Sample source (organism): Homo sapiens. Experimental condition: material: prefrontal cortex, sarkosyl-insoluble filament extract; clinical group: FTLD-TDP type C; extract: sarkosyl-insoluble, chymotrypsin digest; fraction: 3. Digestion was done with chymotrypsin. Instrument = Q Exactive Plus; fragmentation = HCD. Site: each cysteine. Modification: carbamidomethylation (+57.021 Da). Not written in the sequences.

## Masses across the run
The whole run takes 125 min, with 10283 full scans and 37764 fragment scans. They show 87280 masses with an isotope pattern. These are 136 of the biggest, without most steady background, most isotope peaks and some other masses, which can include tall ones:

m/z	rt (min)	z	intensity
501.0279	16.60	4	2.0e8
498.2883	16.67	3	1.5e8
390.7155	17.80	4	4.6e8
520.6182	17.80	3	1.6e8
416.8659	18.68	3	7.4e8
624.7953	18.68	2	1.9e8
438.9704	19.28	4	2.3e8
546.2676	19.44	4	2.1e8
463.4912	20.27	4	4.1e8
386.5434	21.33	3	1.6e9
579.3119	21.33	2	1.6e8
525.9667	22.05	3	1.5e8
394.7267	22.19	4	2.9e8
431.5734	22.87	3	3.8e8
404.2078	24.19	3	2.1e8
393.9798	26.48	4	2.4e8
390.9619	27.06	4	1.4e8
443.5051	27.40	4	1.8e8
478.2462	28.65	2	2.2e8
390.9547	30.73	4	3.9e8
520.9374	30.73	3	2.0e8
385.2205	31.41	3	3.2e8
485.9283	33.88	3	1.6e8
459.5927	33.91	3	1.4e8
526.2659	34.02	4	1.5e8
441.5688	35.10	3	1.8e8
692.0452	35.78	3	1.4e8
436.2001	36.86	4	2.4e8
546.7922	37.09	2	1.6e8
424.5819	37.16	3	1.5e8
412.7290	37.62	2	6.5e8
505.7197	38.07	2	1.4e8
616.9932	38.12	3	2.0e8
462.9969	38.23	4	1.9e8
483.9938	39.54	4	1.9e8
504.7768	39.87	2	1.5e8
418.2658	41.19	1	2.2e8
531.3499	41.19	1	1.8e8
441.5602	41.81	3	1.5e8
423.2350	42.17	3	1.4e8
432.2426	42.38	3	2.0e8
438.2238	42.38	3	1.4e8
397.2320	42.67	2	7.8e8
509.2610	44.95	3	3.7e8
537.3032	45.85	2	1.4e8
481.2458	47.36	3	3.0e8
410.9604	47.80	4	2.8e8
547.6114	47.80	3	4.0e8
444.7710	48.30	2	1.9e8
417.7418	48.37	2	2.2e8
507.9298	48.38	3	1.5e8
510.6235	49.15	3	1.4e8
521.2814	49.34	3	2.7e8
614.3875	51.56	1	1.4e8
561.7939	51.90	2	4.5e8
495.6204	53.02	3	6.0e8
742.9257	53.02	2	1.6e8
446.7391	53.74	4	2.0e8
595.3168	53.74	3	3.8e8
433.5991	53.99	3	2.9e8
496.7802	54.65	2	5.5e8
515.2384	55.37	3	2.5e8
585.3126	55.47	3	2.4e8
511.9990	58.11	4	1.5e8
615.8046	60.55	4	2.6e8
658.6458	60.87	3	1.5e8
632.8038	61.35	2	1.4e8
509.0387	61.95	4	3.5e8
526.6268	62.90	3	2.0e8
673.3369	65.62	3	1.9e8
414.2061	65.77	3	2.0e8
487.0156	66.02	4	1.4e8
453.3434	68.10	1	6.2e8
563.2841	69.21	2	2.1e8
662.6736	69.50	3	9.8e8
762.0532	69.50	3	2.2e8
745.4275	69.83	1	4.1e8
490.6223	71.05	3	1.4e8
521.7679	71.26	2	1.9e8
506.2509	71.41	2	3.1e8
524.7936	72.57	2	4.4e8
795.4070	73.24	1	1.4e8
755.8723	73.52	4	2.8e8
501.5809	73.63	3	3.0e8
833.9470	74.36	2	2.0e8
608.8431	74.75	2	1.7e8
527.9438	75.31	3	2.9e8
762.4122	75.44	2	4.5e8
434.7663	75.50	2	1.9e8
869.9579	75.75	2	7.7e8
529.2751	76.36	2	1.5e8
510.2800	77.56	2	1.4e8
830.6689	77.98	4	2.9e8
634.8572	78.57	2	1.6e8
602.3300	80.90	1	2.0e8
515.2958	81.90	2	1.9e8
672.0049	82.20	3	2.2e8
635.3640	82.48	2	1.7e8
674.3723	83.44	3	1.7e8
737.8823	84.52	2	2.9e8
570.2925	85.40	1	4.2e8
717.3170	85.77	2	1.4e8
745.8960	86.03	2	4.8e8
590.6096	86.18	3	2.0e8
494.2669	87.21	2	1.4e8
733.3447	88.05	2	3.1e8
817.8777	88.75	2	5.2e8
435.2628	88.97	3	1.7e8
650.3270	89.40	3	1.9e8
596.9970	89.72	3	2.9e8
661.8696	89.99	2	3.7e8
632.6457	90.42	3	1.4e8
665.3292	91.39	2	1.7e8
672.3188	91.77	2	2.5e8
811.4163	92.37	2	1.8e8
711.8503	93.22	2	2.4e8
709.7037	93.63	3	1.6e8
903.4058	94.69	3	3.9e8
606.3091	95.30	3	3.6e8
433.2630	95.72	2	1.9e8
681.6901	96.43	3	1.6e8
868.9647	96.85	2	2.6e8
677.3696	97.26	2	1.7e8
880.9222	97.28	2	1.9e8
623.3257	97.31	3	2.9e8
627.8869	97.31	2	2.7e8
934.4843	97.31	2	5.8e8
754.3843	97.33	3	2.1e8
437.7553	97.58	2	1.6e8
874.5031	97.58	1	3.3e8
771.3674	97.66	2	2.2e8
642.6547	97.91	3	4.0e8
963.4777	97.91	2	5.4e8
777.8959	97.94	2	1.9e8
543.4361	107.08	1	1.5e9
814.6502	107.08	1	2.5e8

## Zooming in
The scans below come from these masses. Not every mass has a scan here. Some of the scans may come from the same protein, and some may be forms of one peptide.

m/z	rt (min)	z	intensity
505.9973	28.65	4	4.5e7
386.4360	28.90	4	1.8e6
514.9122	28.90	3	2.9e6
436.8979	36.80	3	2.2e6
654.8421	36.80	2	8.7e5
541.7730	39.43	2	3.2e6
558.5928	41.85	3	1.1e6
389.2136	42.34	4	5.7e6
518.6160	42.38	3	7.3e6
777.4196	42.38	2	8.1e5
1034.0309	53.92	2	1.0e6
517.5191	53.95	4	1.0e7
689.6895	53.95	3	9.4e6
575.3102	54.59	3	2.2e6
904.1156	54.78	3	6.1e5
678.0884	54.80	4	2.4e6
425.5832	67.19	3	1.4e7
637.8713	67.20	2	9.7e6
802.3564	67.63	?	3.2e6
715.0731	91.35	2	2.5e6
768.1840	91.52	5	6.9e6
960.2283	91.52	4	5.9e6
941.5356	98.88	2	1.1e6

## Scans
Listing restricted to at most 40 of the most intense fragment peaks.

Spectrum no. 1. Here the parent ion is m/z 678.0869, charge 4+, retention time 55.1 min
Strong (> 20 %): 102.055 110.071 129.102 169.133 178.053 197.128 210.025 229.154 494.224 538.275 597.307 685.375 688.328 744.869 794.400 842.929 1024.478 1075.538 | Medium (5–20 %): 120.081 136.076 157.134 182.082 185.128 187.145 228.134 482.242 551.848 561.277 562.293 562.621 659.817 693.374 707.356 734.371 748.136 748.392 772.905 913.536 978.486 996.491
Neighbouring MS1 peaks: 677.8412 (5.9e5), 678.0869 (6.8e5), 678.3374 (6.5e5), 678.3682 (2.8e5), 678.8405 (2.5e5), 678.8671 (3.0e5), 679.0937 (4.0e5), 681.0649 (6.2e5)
Peak labels: 597.307: y5 | 734.371: y6 +H | 978.486: y8 +PF | 1075.538: y9 +P | 538.275: y9²⁺ | 659.817: y12²⁺ +GGE | 688.328: y13²⁺ +G | 744.869: y14²⁺ +L | 842.929: y16²⁺ +PV | 562.293: y16³⁺ | 482.242: b4 | 707.356: b6 +PQ | 794.400: b7 +S | 1024.478: b9 +TE | 561.277: b10²⁺ +P | 169.133: int(PV-CO) | 197.128: int(PV) | 228.134: int(LGG) | 102.055: Imm-E | 110.071: Imm-H | 120.081: Imm-F
Candidates:
1) NPRNPQSTEPVLGGGEPPFHGHRDL with an M+1 precursor 99%
From: Haloacid dehalogenase-like hydrolase domain-containing 5 (HDHD5, Q9BXW7)

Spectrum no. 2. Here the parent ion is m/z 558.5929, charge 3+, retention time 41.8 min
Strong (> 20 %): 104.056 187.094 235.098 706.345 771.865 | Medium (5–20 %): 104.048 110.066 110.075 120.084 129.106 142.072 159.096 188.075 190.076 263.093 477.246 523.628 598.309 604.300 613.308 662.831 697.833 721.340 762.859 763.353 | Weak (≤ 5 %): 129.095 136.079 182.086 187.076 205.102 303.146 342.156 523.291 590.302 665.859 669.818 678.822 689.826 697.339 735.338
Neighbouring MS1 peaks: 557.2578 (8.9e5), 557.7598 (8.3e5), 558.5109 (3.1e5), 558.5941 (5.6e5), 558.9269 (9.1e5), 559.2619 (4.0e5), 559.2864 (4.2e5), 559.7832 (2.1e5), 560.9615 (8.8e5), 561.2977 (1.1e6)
Peak labels: 342.156: y2 +HW | 477.246: y7²⁺ | 598.309: y9²⁺ +LE | 662.831: y10²⁺ +E | 706.345: y11²⁺ +S | 771.865: y12²⁺ +M | 735.338: b12²⁺ | 697.339: y11-H2O²⁺ | 697.833: y11-NH3²⁺ | 762.859: y12-H2O²⁺ | 763.353: y12-NH3²⁺
Candidates:
1) MMSELENRRGQHW 99%
From: Adenylate kinase 4, mitochondrial (AK4, P27144)

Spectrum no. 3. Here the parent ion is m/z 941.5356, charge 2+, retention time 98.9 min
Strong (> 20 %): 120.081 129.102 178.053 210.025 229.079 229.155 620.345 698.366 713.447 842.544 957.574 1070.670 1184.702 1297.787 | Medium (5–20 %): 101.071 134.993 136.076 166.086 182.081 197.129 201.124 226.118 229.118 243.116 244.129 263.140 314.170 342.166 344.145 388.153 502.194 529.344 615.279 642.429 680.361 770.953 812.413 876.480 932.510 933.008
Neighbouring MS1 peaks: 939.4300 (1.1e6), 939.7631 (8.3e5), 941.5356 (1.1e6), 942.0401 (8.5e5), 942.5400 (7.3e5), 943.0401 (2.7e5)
Peak labels: 529.344: y4 | 642.429: y5 +I | 842.544: y7 +SI | 957.574: y8 +D | 1070.670: y9 +I | 1184.702: y10 +N | 1297.787: y11 +L | 713.447: y12²⁺ +K | 770.953: y13²⁺ +D | 229.079: b2 +(ac)-AD | 342.166: b3 +L | 698.366: b6 +DKL | 812.413: b7 +N | 680.361: b6-H2O | 314.170: a3 | 933.008: parent-NH3²⁺ | 201.124: int(SI) | 229.118: int(DL) | 244.129: int(DK) | 344.145: int(DLD) | 101.071: Imm-Q
Candidates:
1) (ac)-ADLDKLNIDSIIQRLL 99%
From: Serine/threonine-protein phosphatase PP1-gamma catalytic subunit (PPP1CC, P36873)

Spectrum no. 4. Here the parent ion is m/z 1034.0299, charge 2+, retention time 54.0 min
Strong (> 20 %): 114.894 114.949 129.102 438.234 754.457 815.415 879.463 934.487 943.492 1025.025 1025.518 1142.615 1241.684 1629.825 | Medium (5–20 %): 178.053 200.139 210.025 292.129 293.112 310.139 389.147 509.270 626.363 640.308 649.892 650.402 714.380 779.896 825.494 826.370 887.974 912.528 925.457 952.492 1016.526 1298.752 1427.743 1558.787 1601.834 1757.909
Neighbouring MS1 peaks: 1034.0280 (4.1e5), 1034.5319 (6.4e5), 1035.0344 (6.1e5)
Peak labels: 310.139: y2 +QY | 438.234: y3 +K | 509.270: y4 +A | 640.308: y5 +M | 826.370: y7 +GE | 626.363: b5 | 754.457: b6 +K | 825.494: b7 +A | 912.528: b8 +S | 1142.615: b10 +TE | 1241.684: b11 +V | 1427.743: b13 +GE | 714.380: b13²⁺ | 1558.787: b14 +M | 779.896: b14²⁺ | 1629.825: b15 +A | 815.415: b15²⁺ | 1757.909: b16 +K | 879.463: b16²⁺ | 943.492: b17²⁺ +Q | 292.129: y2-H2O | 293.112: y2-NH3 | 934.487: b17-H2O²⁺ | 1601.834: a15 | 1025.025: parent-H2O²⁺ | 1025.518: parent-NH3²⁺ | 200.139: int(KA) | 389.147: int(GEMA)
Candidates:
1) LRENIKASTEVGEMAKQY 99%
From: Adenylate kinase 4, mitochondrial (AK4, P27144)

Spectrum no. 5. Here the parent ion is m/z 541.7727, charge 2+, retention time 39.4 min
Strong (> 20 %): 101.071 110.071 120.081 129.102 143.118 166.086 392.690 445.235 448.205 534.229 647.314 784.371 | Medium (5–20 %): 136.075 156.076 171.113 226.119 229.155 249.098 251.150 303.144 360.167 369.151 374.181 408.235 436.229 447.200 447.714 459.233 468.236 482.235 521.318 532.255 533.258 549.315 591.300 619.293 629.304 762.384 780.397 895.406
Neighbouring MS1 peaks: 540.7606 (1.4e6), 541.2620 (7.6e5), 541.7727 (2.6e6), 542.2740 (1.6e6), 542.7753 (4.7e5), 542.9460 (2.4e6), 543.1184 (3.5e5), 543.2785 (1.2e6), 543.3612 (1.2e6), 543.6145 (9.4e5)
Peak labels: 166.086: y1 +F | 303.144: y2 +H | 360.167: y3 +G | 447.200: y4 +S | 534.229: y5 +S | 647.314: y6 +L | 784.371: y7 +H | 392.690: y7²⁺ | 171.113: b2 +GL | 436.229: b4 +QH | 549.315: b5 +L | 780.397: b8 +SSG | 459.233: b9²⁺ +H | 629.304: y6-H2O | 895.406: y8-NH3 | 447.714: y8-H2O²⁺ | 448.205: y8-NH3²⁺ | 762.384: b8-H2O | 143.118: a2 | 408.235: a4 | 521.318: a5 | 533.258: parent-NH3²⁺ | 251.150: int(HL) | 369.151: int(SSGH) | 101.071: Imm-Q | 110.071: Imm-H | 120.081: Imm-F
Candidates:
1) GLQHLSSGHF 99%
From: Adenylate kinase 4, mitochondrial (AK4, P27144)

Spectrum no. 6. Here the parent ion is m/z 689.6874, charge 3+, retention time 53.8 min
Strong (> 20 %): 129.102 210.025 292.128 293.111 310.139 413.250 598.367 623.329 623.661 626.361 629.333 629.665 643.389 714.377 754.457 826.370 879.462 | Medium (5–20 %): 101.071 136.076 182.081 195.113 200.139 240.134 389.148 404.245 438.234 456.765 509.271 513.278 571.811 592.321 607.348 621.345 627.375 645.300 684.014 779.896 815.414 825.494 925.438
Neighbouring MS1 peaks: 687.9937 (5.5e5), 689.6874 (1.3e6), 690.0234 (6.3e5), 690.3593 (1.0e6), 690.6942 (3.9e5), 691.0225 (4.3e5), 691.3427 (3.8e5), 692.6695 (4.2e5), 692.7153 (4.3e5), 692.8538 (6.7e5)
Same neutral mass as scan 4, in a different charge state and at about the same time. Recurring here: that scan's b13²⁺, b14²⁺, b15²⁺, b16²⁺, y2, y3, y4 and y7.
Peak labels: 182.081: y1 +Y | 310.139: y2 +Q | 438.234: y3 +K | 509.271: y4 +A | 826.370: y7 +GEM | 925.438: y8 +V | 513.278: b4 | 626.361: b5 +I | 754.457: b6 +K | 825.494: b7 +A | 413.250: b7²⁺ | 456.765: b8²⁺ +S | 571.811: b10²⁺ +TE | 621.345: b11²⁺ +V | 714.377: b13²⁺ +GE | 779.896: b14²⁺ +M | 815.414: b15²⁺ +A | 879.462: b16²⁺ +K | 292.128: y2-H2O | 293.111: y2-NH3 | 404.245: b7-H2O²⁺ | 598.367: a5 | 684.014: parent-NH3³⁺ | 200.139: int(KA) | 389.148: int(GEMA) | 101.071: Imm-Q | 136.076: Imm-Y
Candidates:
1) LRENIKASTEVGEMAKQY 99%
From: Adenylate kinase 4, mitochondrial (AK4, P27144)

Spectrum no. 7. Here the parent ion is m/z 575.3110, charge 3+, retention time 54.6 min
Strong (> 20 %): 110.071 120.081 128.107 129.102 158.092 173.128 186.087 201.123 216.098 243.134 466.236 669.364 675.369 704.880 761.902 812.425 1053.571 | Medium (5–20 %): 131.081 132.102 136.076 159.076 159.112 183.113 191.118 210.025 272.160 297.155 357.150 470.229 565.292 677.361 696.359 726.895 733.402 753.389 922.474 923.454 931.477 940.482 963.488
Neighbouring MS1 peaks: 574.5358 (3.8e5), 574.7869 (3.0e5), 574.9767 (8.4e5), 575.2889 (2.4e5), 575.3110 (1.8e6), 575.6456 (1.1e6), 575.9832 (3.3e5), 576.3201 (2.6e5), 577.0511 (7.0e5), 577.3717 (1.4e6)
Peak labels: 132.102: y1 +L | 675.369: y6 | 812.425: y7 +H | 940.482: y8 +Q | 1053.571: y9 +L | 669.364: y12²⁺ +GNI | 704.880: y13²⁺ +A | 761.902: y14²⁺ +N | 201.123: b2 +VT | 243.134: y2-H2O | 922.474: y8-H2O | 923.454: y8-NH3 | 753.389: y14-NH3²⁺ | 183.113: b2-H2O | 297.155: b3-H2O | 173.128: a2 | 158.092: int(NA-CO) | 186.087: int(NA) | 216.098: int(TN) | 357.150: int(NAGN) | 110.071: Imm-H
Candidates:
1) VTNAGNILQHSKAQEL with an M+1 precursor 99%
From: Haloacid dehalogenase-like hydrolase domain-containing 5 (HDHD5, Q9BXW7)

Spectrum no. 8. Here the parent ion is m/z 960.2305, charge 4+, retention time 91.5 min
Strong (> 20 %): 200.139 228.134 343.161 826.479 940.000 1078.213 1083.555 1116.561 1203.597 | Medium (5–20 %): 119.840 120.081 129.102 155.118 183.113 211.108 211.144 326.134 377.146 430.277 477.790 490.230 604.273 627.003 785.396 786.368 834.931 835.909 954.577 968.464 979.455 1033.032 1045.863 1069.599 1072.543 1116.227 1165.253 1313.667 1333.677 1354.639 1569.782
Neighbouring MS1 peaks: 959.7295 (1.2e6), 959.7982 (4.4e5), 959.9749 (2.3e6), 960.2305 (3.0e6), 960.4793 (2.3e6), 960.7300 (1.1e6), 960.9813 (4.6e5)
Peak labels: 430.277: y4 | 826.479: y8 | 954.577: y9 +K | 477.790: y9²⁺ | 1069.599: y10 +D | 1313.667: y12 +ED | 1569.782: y14 +QQ | 785.396: y14²⁺ | 834.931: y15²⁺ +V | 940.000: y17²⁺ +PL | 627.003: y17³⁺ | 1033.032: y19²⁺ +GE | 1083.555: y20²⁺ +T | 1045.863: y29³⁺ | 1078.213: y30³⁺ +P | 1116.227: y31³⁺ +N | 1165.253: y32³⁺ +F | 1203.597: y33³⁺ +D | 228.134: b2 +NL | 343.161: b3 +D | 490.230: b4 +F | 604.273: b5 +N | 786.368: b14²⁺ | 979.455: b18²⁺ | 211.108: b2-NH3 | 326.134: b3-NH3 | 200.139: a2 | 211.144: int(PL) | 377.146: int(DFN) | 120.081: Imm-F | 1116.561: y31³⁺ isotope
Candidates:
1) NLDFNPPHVHGIDDVTGEPLVQQEDDKPEAVAARL with an M+2 precursor 90%
From: Adenylate kinase 4, mitochondrial (AK4, P27144)

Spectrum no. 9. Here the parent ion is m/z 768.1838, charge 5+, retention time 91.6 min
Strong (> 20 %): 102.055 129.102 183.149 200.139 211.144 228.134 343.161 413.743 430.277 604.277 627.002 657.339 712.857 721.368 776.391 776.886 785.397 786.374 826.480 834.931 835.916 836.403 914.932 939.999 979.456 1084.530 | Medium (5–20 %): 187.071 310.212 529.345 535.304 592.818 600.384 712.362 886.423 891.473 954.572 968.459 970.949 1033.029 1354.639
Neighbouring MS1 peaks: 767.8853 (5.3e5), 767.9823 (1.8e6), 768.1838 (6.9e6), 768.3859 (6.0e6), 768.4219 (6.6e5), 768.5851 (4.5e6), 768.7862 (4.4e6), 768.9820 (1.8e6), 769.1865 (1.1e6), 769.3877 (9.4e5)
Peak labels: 430.277: y4 | 529.345: y5 +V | 600.384: y6 +A | 826.480: y8 +PE | 413.743: y8²⁺ | 954.572: y9 +K | 535.304: y10²⁺ +D | 592.818: y11²⁺ +D | 657.339: y12²⁺ +E | 721.368: y13²⁺ +Q | 785.397: y14²⁺ +Q | 834.931: y15²⁺ +V | 891.473: y16²⁺ +L | 939.999: y17²⁺ +P | 627.002: y17³⁺ | 1033.029: y19²⁺ +GE | 228.134: b2 +NL | 343.161: b3 +D | 604.277: b5 +FN | 886.423: b16²⁺ | 914.932: b17²⁺ +G | 979.456: b18²⁺ +E | 1084.530: b20²⁺ +PL | 712.362: y13-H2O²⁺ | 712.857: y13-NH3²⁺ | 776.391: y14-H2O²⁺ | 776.886: y14-NH3²⁺ | 970.949: b18-NH3²⁺ | 200.139: a2 | 183.149: int(PL-CO) | 187.071: int(GE) | 211.144: int(PL) | 310.212: int(PLV) | 102.055: Imm-E
Candidates:
1) NLDFNPPHVHGIDDVTGEPLVQQEDDKPEAVAARL with an M+1 precursor 99%
From: Adenylate kinase 4, mitochondrial (AK4, P27144)

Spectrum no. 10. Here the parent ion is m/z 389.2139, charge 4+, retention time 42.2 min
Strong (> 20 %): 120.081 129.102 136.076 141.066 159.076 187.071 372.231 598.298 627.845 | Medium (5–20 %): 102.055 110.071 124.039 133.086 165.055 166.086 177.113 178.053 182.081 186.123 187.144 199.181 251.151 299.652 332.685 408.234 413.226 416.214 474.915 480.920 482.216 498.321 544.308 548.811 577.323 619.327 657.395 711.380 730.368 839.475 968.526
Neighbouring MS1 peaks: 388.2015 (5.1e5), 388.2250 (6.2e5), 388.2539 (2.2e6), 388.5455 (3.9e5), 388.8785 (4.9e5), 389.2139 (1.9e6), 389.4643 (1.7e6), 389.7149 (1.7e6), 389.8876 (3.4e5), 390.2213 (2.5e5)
Peak labels: 182.081: y1 +Y | 598.298: y4 +PRY | 299.652: y4²⁺ | 711.380: y5 +L | 839.475: y6 +K | 968.526: y7 +E | 548.811: y8²⁺ +K | 577.323: y9²⁺ +G | 627.845: y10²⁺ +T | 480.920: y12³⁺ +GE | 619.327: y10-NH3²⁺ | 413.226: b8-H2O²⁺ | 141.066: int(TG-H2O) | 159.076: int(TG) | 186.123: int(GK) | 187.071: int(GE) | 416.214: int(ETGK) | 102.055: Imm-E | 136.076: Imm-Y
Candidates:
1) LGETGKEKLPRYY 99%
From: Small ribosomal subunit protein uS17 (RPS11, P62280)

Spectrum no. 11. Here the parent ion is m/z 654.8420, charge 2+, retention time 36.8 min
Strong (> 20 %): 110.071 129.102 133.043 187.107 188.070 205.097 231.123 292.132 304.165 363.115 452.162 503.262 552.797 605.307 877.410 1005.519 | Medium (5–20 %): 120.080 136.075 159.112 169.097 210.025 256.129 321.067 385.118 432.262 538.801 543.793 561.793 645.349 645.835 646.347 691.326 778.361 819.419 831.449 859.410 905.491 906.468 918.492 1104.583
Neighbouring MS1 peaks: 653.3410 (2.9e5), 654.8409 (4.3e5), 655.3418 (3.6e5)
Peak labels: 205.097: y1 +W | 304.165: y2 +V | 432.262: y3 +K | 561.793: y10²⁺ | 605.307: y11²⁺ +S | 187.107: b2 +VS | 691.326: b7 | 778.361: b8 +S | 1005.519: b10 +VK | 503.262: b10²⁺ | 1104.583: b11 +V | 552.797: b11²⁺ | 169.097: b2-H2O | 256.129: b3-H2O | 859.410: b9-H2O | 543.793: b11-H2O²⁺ | 159.112: a2 | 645.835: parent-H2O²⁺
Candidates:
1) VSSSSDKSVKVW 99%
From: Superkiller complex protein 8 (SKIC8, Q9GZS3)

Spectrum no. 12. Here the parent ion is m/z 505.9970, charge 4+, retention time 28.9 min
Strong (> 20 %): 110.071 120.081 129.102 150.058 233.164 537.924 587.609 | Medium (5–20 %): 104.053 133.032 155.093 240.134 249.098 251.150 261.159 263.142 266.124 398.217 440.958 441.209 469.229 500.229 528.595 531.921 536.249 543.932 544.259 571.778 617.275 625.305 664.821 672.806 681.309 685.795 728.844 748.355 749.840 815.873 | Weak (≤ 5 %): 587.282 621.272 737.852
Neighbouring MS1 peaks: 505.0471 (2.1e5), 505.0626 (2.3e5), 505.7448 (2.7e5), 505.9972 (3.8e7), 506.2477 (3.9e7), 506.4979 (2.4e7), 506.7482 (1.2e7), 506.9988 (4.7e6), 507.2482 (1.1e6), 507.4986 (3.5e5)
Peak labels: -
Candidates: unknown

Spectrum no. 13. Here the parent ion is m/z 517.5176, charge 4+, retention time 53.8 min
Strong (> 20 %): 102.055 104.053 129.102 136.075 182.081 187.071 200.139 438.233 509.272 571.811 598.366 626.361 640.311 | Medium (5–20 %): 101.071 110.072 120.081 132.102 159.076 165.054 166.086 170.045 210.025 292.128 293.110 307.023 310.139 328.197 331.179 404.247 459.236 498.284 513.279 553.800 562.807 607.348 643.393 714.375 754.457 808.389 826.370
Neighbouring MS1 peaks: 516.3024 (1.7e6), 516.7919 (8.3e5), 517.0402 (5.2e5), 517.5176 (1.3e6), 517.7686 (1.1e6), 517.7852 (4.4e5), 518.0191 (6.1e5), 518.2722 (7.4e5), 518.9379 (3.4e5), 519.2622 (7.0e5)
The same neutral mass as scan 6, in a different charge state and at about the same time. Recurring here: scan 6's b6, b10²⁺, b13²⁺, y1, y2, y3, y4 and y7.
Peak labels: 182.081: y1 +Y | 310.139: y2 +Q | 438.233: y3 +K | 509.272: y4 +A | 640.311: y5 +M | 826.370: y7 +GE | 513.279: b4 | 626.361: b5 +I | 754.457: b6 +K | 571.811: b10²⁺ | 714.375: b13²⁺ +VGE | 292.128: y2-H2O | 293.110: y2-NH3 | 404.247: b7-H2O²⁺ | 498.284: b9-H2O²⁺ | 562.807: b10-H2O²⁺ | 598.366: a5 | 159.076: int(AS) | 187.071: int(GE) | 200.139: int(KA) | 328.197: int(AKQ) | 331.179: int(MAK) | 459.236: int(MAKQ) | 101.071: Imm-Q | 102.055: Imm-E | 104.053: Imm-M | 136.075: Imm-Y
Candidates:
1) LRENIKASTEVGEMAKQY 99%
From: Adenylate kinase 4, mitochondrial (AK4, P27144)

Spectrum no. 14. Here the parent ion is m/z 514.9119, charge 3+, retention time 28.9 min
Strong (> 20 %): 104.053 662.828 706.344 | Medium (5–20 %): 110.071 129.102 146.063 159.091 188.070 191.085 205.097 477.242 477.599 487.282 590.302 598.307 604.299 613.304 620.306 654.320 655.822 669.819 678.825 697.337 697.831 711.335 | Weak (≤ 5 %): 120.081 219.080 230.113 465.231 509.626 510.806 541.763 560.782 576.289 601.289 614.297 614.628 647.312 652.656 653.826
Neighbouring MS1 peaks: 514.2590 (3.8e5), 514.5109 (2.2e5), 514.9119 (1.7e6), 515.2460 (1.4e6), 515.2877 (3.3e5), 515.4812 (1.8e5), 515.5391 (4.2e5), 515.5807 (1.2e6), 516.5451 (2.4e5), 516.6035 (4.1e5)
Compared with scan 2, this peptide measures about 131.04 Da lighter. Recurring here: scan 2's y7²⁺, y9²⁺, y10²⁺ and y11²⁺. Shifted by that mass, divided by the ion's charge: scan 2's b12²⁺ to 669.819 (b11²⁺ here).
Peak labels: 205.097: y1 +W | 477.242: y7²⁺ | 541.763: y8²⁺ +E | 598.307: y9²⁺ +L | 662.828: y10²⁺ +E | 706.344: y11²⁺ +S | 219.080: b2 +MS | 601.289: b10²⁺ | 669.819: b11²⁺ +H | 653.826: y10-H2O²⁺ | 654.320: y10-NH3²⁺ | 697.337: y11-H2O²⁺ | 697.831: y11-NH3²⁺ | 191.085: a2 | 104.053: Imm-M | 110.071: Imm-H | 159.091: Imm-W
Candidates:
1) MSELENRRGQHW 99%
From: Adenylate kinase 4, mitochondrial (AK4, P27144)

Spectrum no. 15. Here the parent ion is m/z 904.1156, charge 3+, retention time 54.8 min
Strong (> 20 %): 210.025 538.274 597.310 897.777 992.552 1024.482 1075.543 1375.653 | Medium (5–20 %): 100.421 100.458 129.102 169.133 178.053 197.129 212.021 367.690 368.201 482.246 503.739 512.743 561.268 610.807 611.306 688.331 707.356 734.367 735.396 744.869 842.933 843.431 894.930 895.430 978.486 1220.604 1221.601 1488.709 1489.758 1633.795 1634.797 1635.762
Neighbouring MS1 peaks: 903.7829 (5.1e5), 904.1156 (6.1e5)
Peak labels: 597.310: y5 | 734.367: y6 +H | 367.690: y6²⁺ | 978.486: y8 +PF | 1075.543: y9 +P | 538.274: y9²⁺ | 1375.653: y13 | 688.331: y13²⁺ | 1488.709: y14 +L | 744.869: y14²⁺ | 842.933: y16²⁺ +PV | 368.201: b3 +NPR | 482.246: b4 +N | 707.356: b6 +PQ | 895.430: b8 +ST | 1024.482: b9 +E | 512.743: b9²⁺ | 561.268: b10²⁺ +P | 1220.604: b11 +V | 610.807: b11²⁺ | 1633.795: b16 | 503.739: b9-H2O²⁺ | 897.777: parent-NH3³⁺ | 169.133: int(PV-CO) | 197.129: int(PV) | 611.306: b11²⁺ isotope | 843.431: y16²⁺ isotope | 1221.601: b11 isotope | 1634.797: b16 isotope
Candidates:
1) NPRNPQSTEPVLGGGEPPFHGHRDL with an M+2 precursor 99%
From: Haloacid dehalogenase-like hydrolase domain-containing 5 (HDHD5, Q9BXW7)

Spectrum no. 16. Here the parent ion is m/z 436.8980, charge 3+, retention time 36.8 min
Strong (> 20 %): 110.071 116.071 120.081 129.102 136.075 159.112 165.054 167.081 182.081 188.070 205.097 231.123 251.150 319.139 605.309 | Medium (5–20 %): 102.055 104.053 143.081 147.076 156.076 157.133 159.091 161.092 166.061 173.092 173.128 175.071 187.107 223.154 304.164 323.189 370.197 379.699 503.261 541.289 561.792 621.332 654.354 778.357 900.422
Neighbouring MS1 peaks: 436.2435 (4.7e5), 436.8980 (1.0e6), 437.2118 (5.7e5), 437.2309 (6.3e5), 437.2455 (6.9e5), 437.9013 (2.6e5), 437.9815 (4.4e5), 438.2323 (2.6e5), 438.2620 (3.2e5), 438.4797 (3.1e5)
The same neutral mass as scan 11, at another charge and at about the same time. The peaks in common include that scan's b2, b8, b10²⁺, y1, y2, y10²⁺ and y11²⁺.
Peak labels: 205.097: y1 +W | 304.164: y2 +V | 561.792: y10²⁺ | 605.309: y11²⁺ +S | 187.107: b2 +VS | 778.357: b8 | 503.261: b10²⁺ +VK | 159.112: a2 | 159.091: Imm-W
Candidates:
1) VSSSSDKSVKVW 90%
From: Superkiller complex protein 8 (SKIC8, Q9GZS3)

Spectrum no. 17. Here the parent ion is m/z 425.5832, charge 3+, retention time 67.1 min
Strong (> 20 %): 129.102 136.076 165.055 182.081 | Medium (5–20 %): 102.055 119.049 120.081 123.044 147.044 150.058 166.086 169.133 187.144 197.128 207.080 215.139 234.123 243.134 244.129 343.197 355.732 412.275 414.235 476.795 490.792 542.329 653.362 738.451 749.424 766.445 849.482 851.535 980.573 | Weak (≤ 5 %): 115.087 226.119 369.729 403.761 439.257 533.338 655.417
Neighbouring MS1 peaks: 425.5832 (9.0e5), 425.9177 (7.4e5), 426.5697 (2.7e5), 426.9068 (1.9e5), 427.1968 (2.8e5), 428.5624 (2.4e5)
Peak labels: 182.081: y1 +Y | 244.129: b2 +KD | 343.197: b3 +V | 414.235: b4 +A | 542.329: b5 +K | 738.451: b7 +PV | 369.729: b7²⁺ | 851.535: b8 +I | 980.573: b9 +E | 490.792: b9²⁺ | 226.119: b2-H2O | 169.133: int(PV-CO) | 197.128: int(PV) | 215.139: int(IE-CO) | 243.134: int(IE) | 439.257: int(PVIE) | 102.055: Imm-E | 136.076: Imm-Y
Candidates:
1) KDVAKPVIELY 99%
From: Adenylate kinase 4, mitochondrial (AK4, P27144)

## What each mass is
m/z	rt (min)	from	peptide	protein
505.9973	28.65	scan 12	unknown	-
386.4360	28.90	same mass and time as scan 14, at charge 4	MSELENRRGQHW	AK4
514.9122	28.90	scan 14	MSELENRRGQHW	AK4
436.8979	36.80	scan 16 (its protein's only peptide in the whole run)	VSSSSDKSVKVW	SKIC8 (rests on one peptide)
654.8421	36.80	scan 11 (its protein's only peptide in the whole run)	VSSSSDKSVKVW	SKIC8 (rests on one peptide)
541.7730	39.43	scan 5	GLQHLSSGHF	AK4
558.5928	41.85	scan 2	MMSELENRRGQHW	AK4
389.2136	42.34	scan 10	LGETGKEKLPRYY	RPS11
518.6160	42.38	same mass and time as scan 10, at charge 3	LGETGKEKLPRYY	RPS11
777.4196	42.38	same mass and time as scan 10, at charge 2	LGETGKEKLPRYY	RPS11
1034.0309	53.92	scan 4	LRENIKASTEVGEMAKQY	AK4
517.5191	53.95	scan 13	LRENIKASTEVGEMAKQY	AK4
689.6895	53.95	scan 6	LRENIKASTEVGEMAKQY	AK4
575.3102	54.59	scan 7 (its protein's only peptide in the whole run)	VTNAGNILQHSKAQEL with an M+1 precursor	HDHD5 (rests on one peptide)
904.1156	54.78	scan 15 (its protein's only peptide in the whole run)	NPRNPQSTEPVLGGGEPPFHGHRDL with an M+2 precursor	HDHD5 (rests on one peptide)
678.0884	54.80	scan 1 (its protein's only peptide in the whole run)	NPRNPQSTEPVLGGGEPPFHGHRDL with an M+1 precursor	HDHD5 (rests on one peptide)
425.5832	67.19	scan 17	KDVAKPVIELY	AK4
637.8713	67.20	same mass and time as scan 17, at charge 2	KDVAKPVIELY	AK4
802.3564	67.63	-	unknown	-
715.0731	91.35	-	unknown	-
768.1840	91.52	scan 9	NLDFNPPHVHGIDDVTGEPLVQQEDDKPEAVAARL with an M+1 precursor	AK4
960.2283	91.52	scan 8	NLDFNPPHVHGIDDVTGEPLVQQEDDKPEAVAARL with an M+2 precursor	AK4
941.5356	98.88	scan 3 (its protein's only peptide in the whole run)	(ac)-ADLDKLNIDSIIQRLL	PPP1CC (rests on one peptide)

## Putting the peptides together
- Scans 1, 7 and 15: 2 peptides of Haloacid dehalogenase-like hydrolase domain-containing 5 (HDHD5, Q9BXW7). These scans cover residues 88-103 and 367-391 of its 423 residues.
- Scans 2, 4, 5, 6, 8, 9, 13, 14 and 17: 6 peptides of Adenylate kinase 4, mitochondrial (AK4, P27144). These scans cover residues 30-57, 73-85, 137-171 and 175-185 of its 223 residues.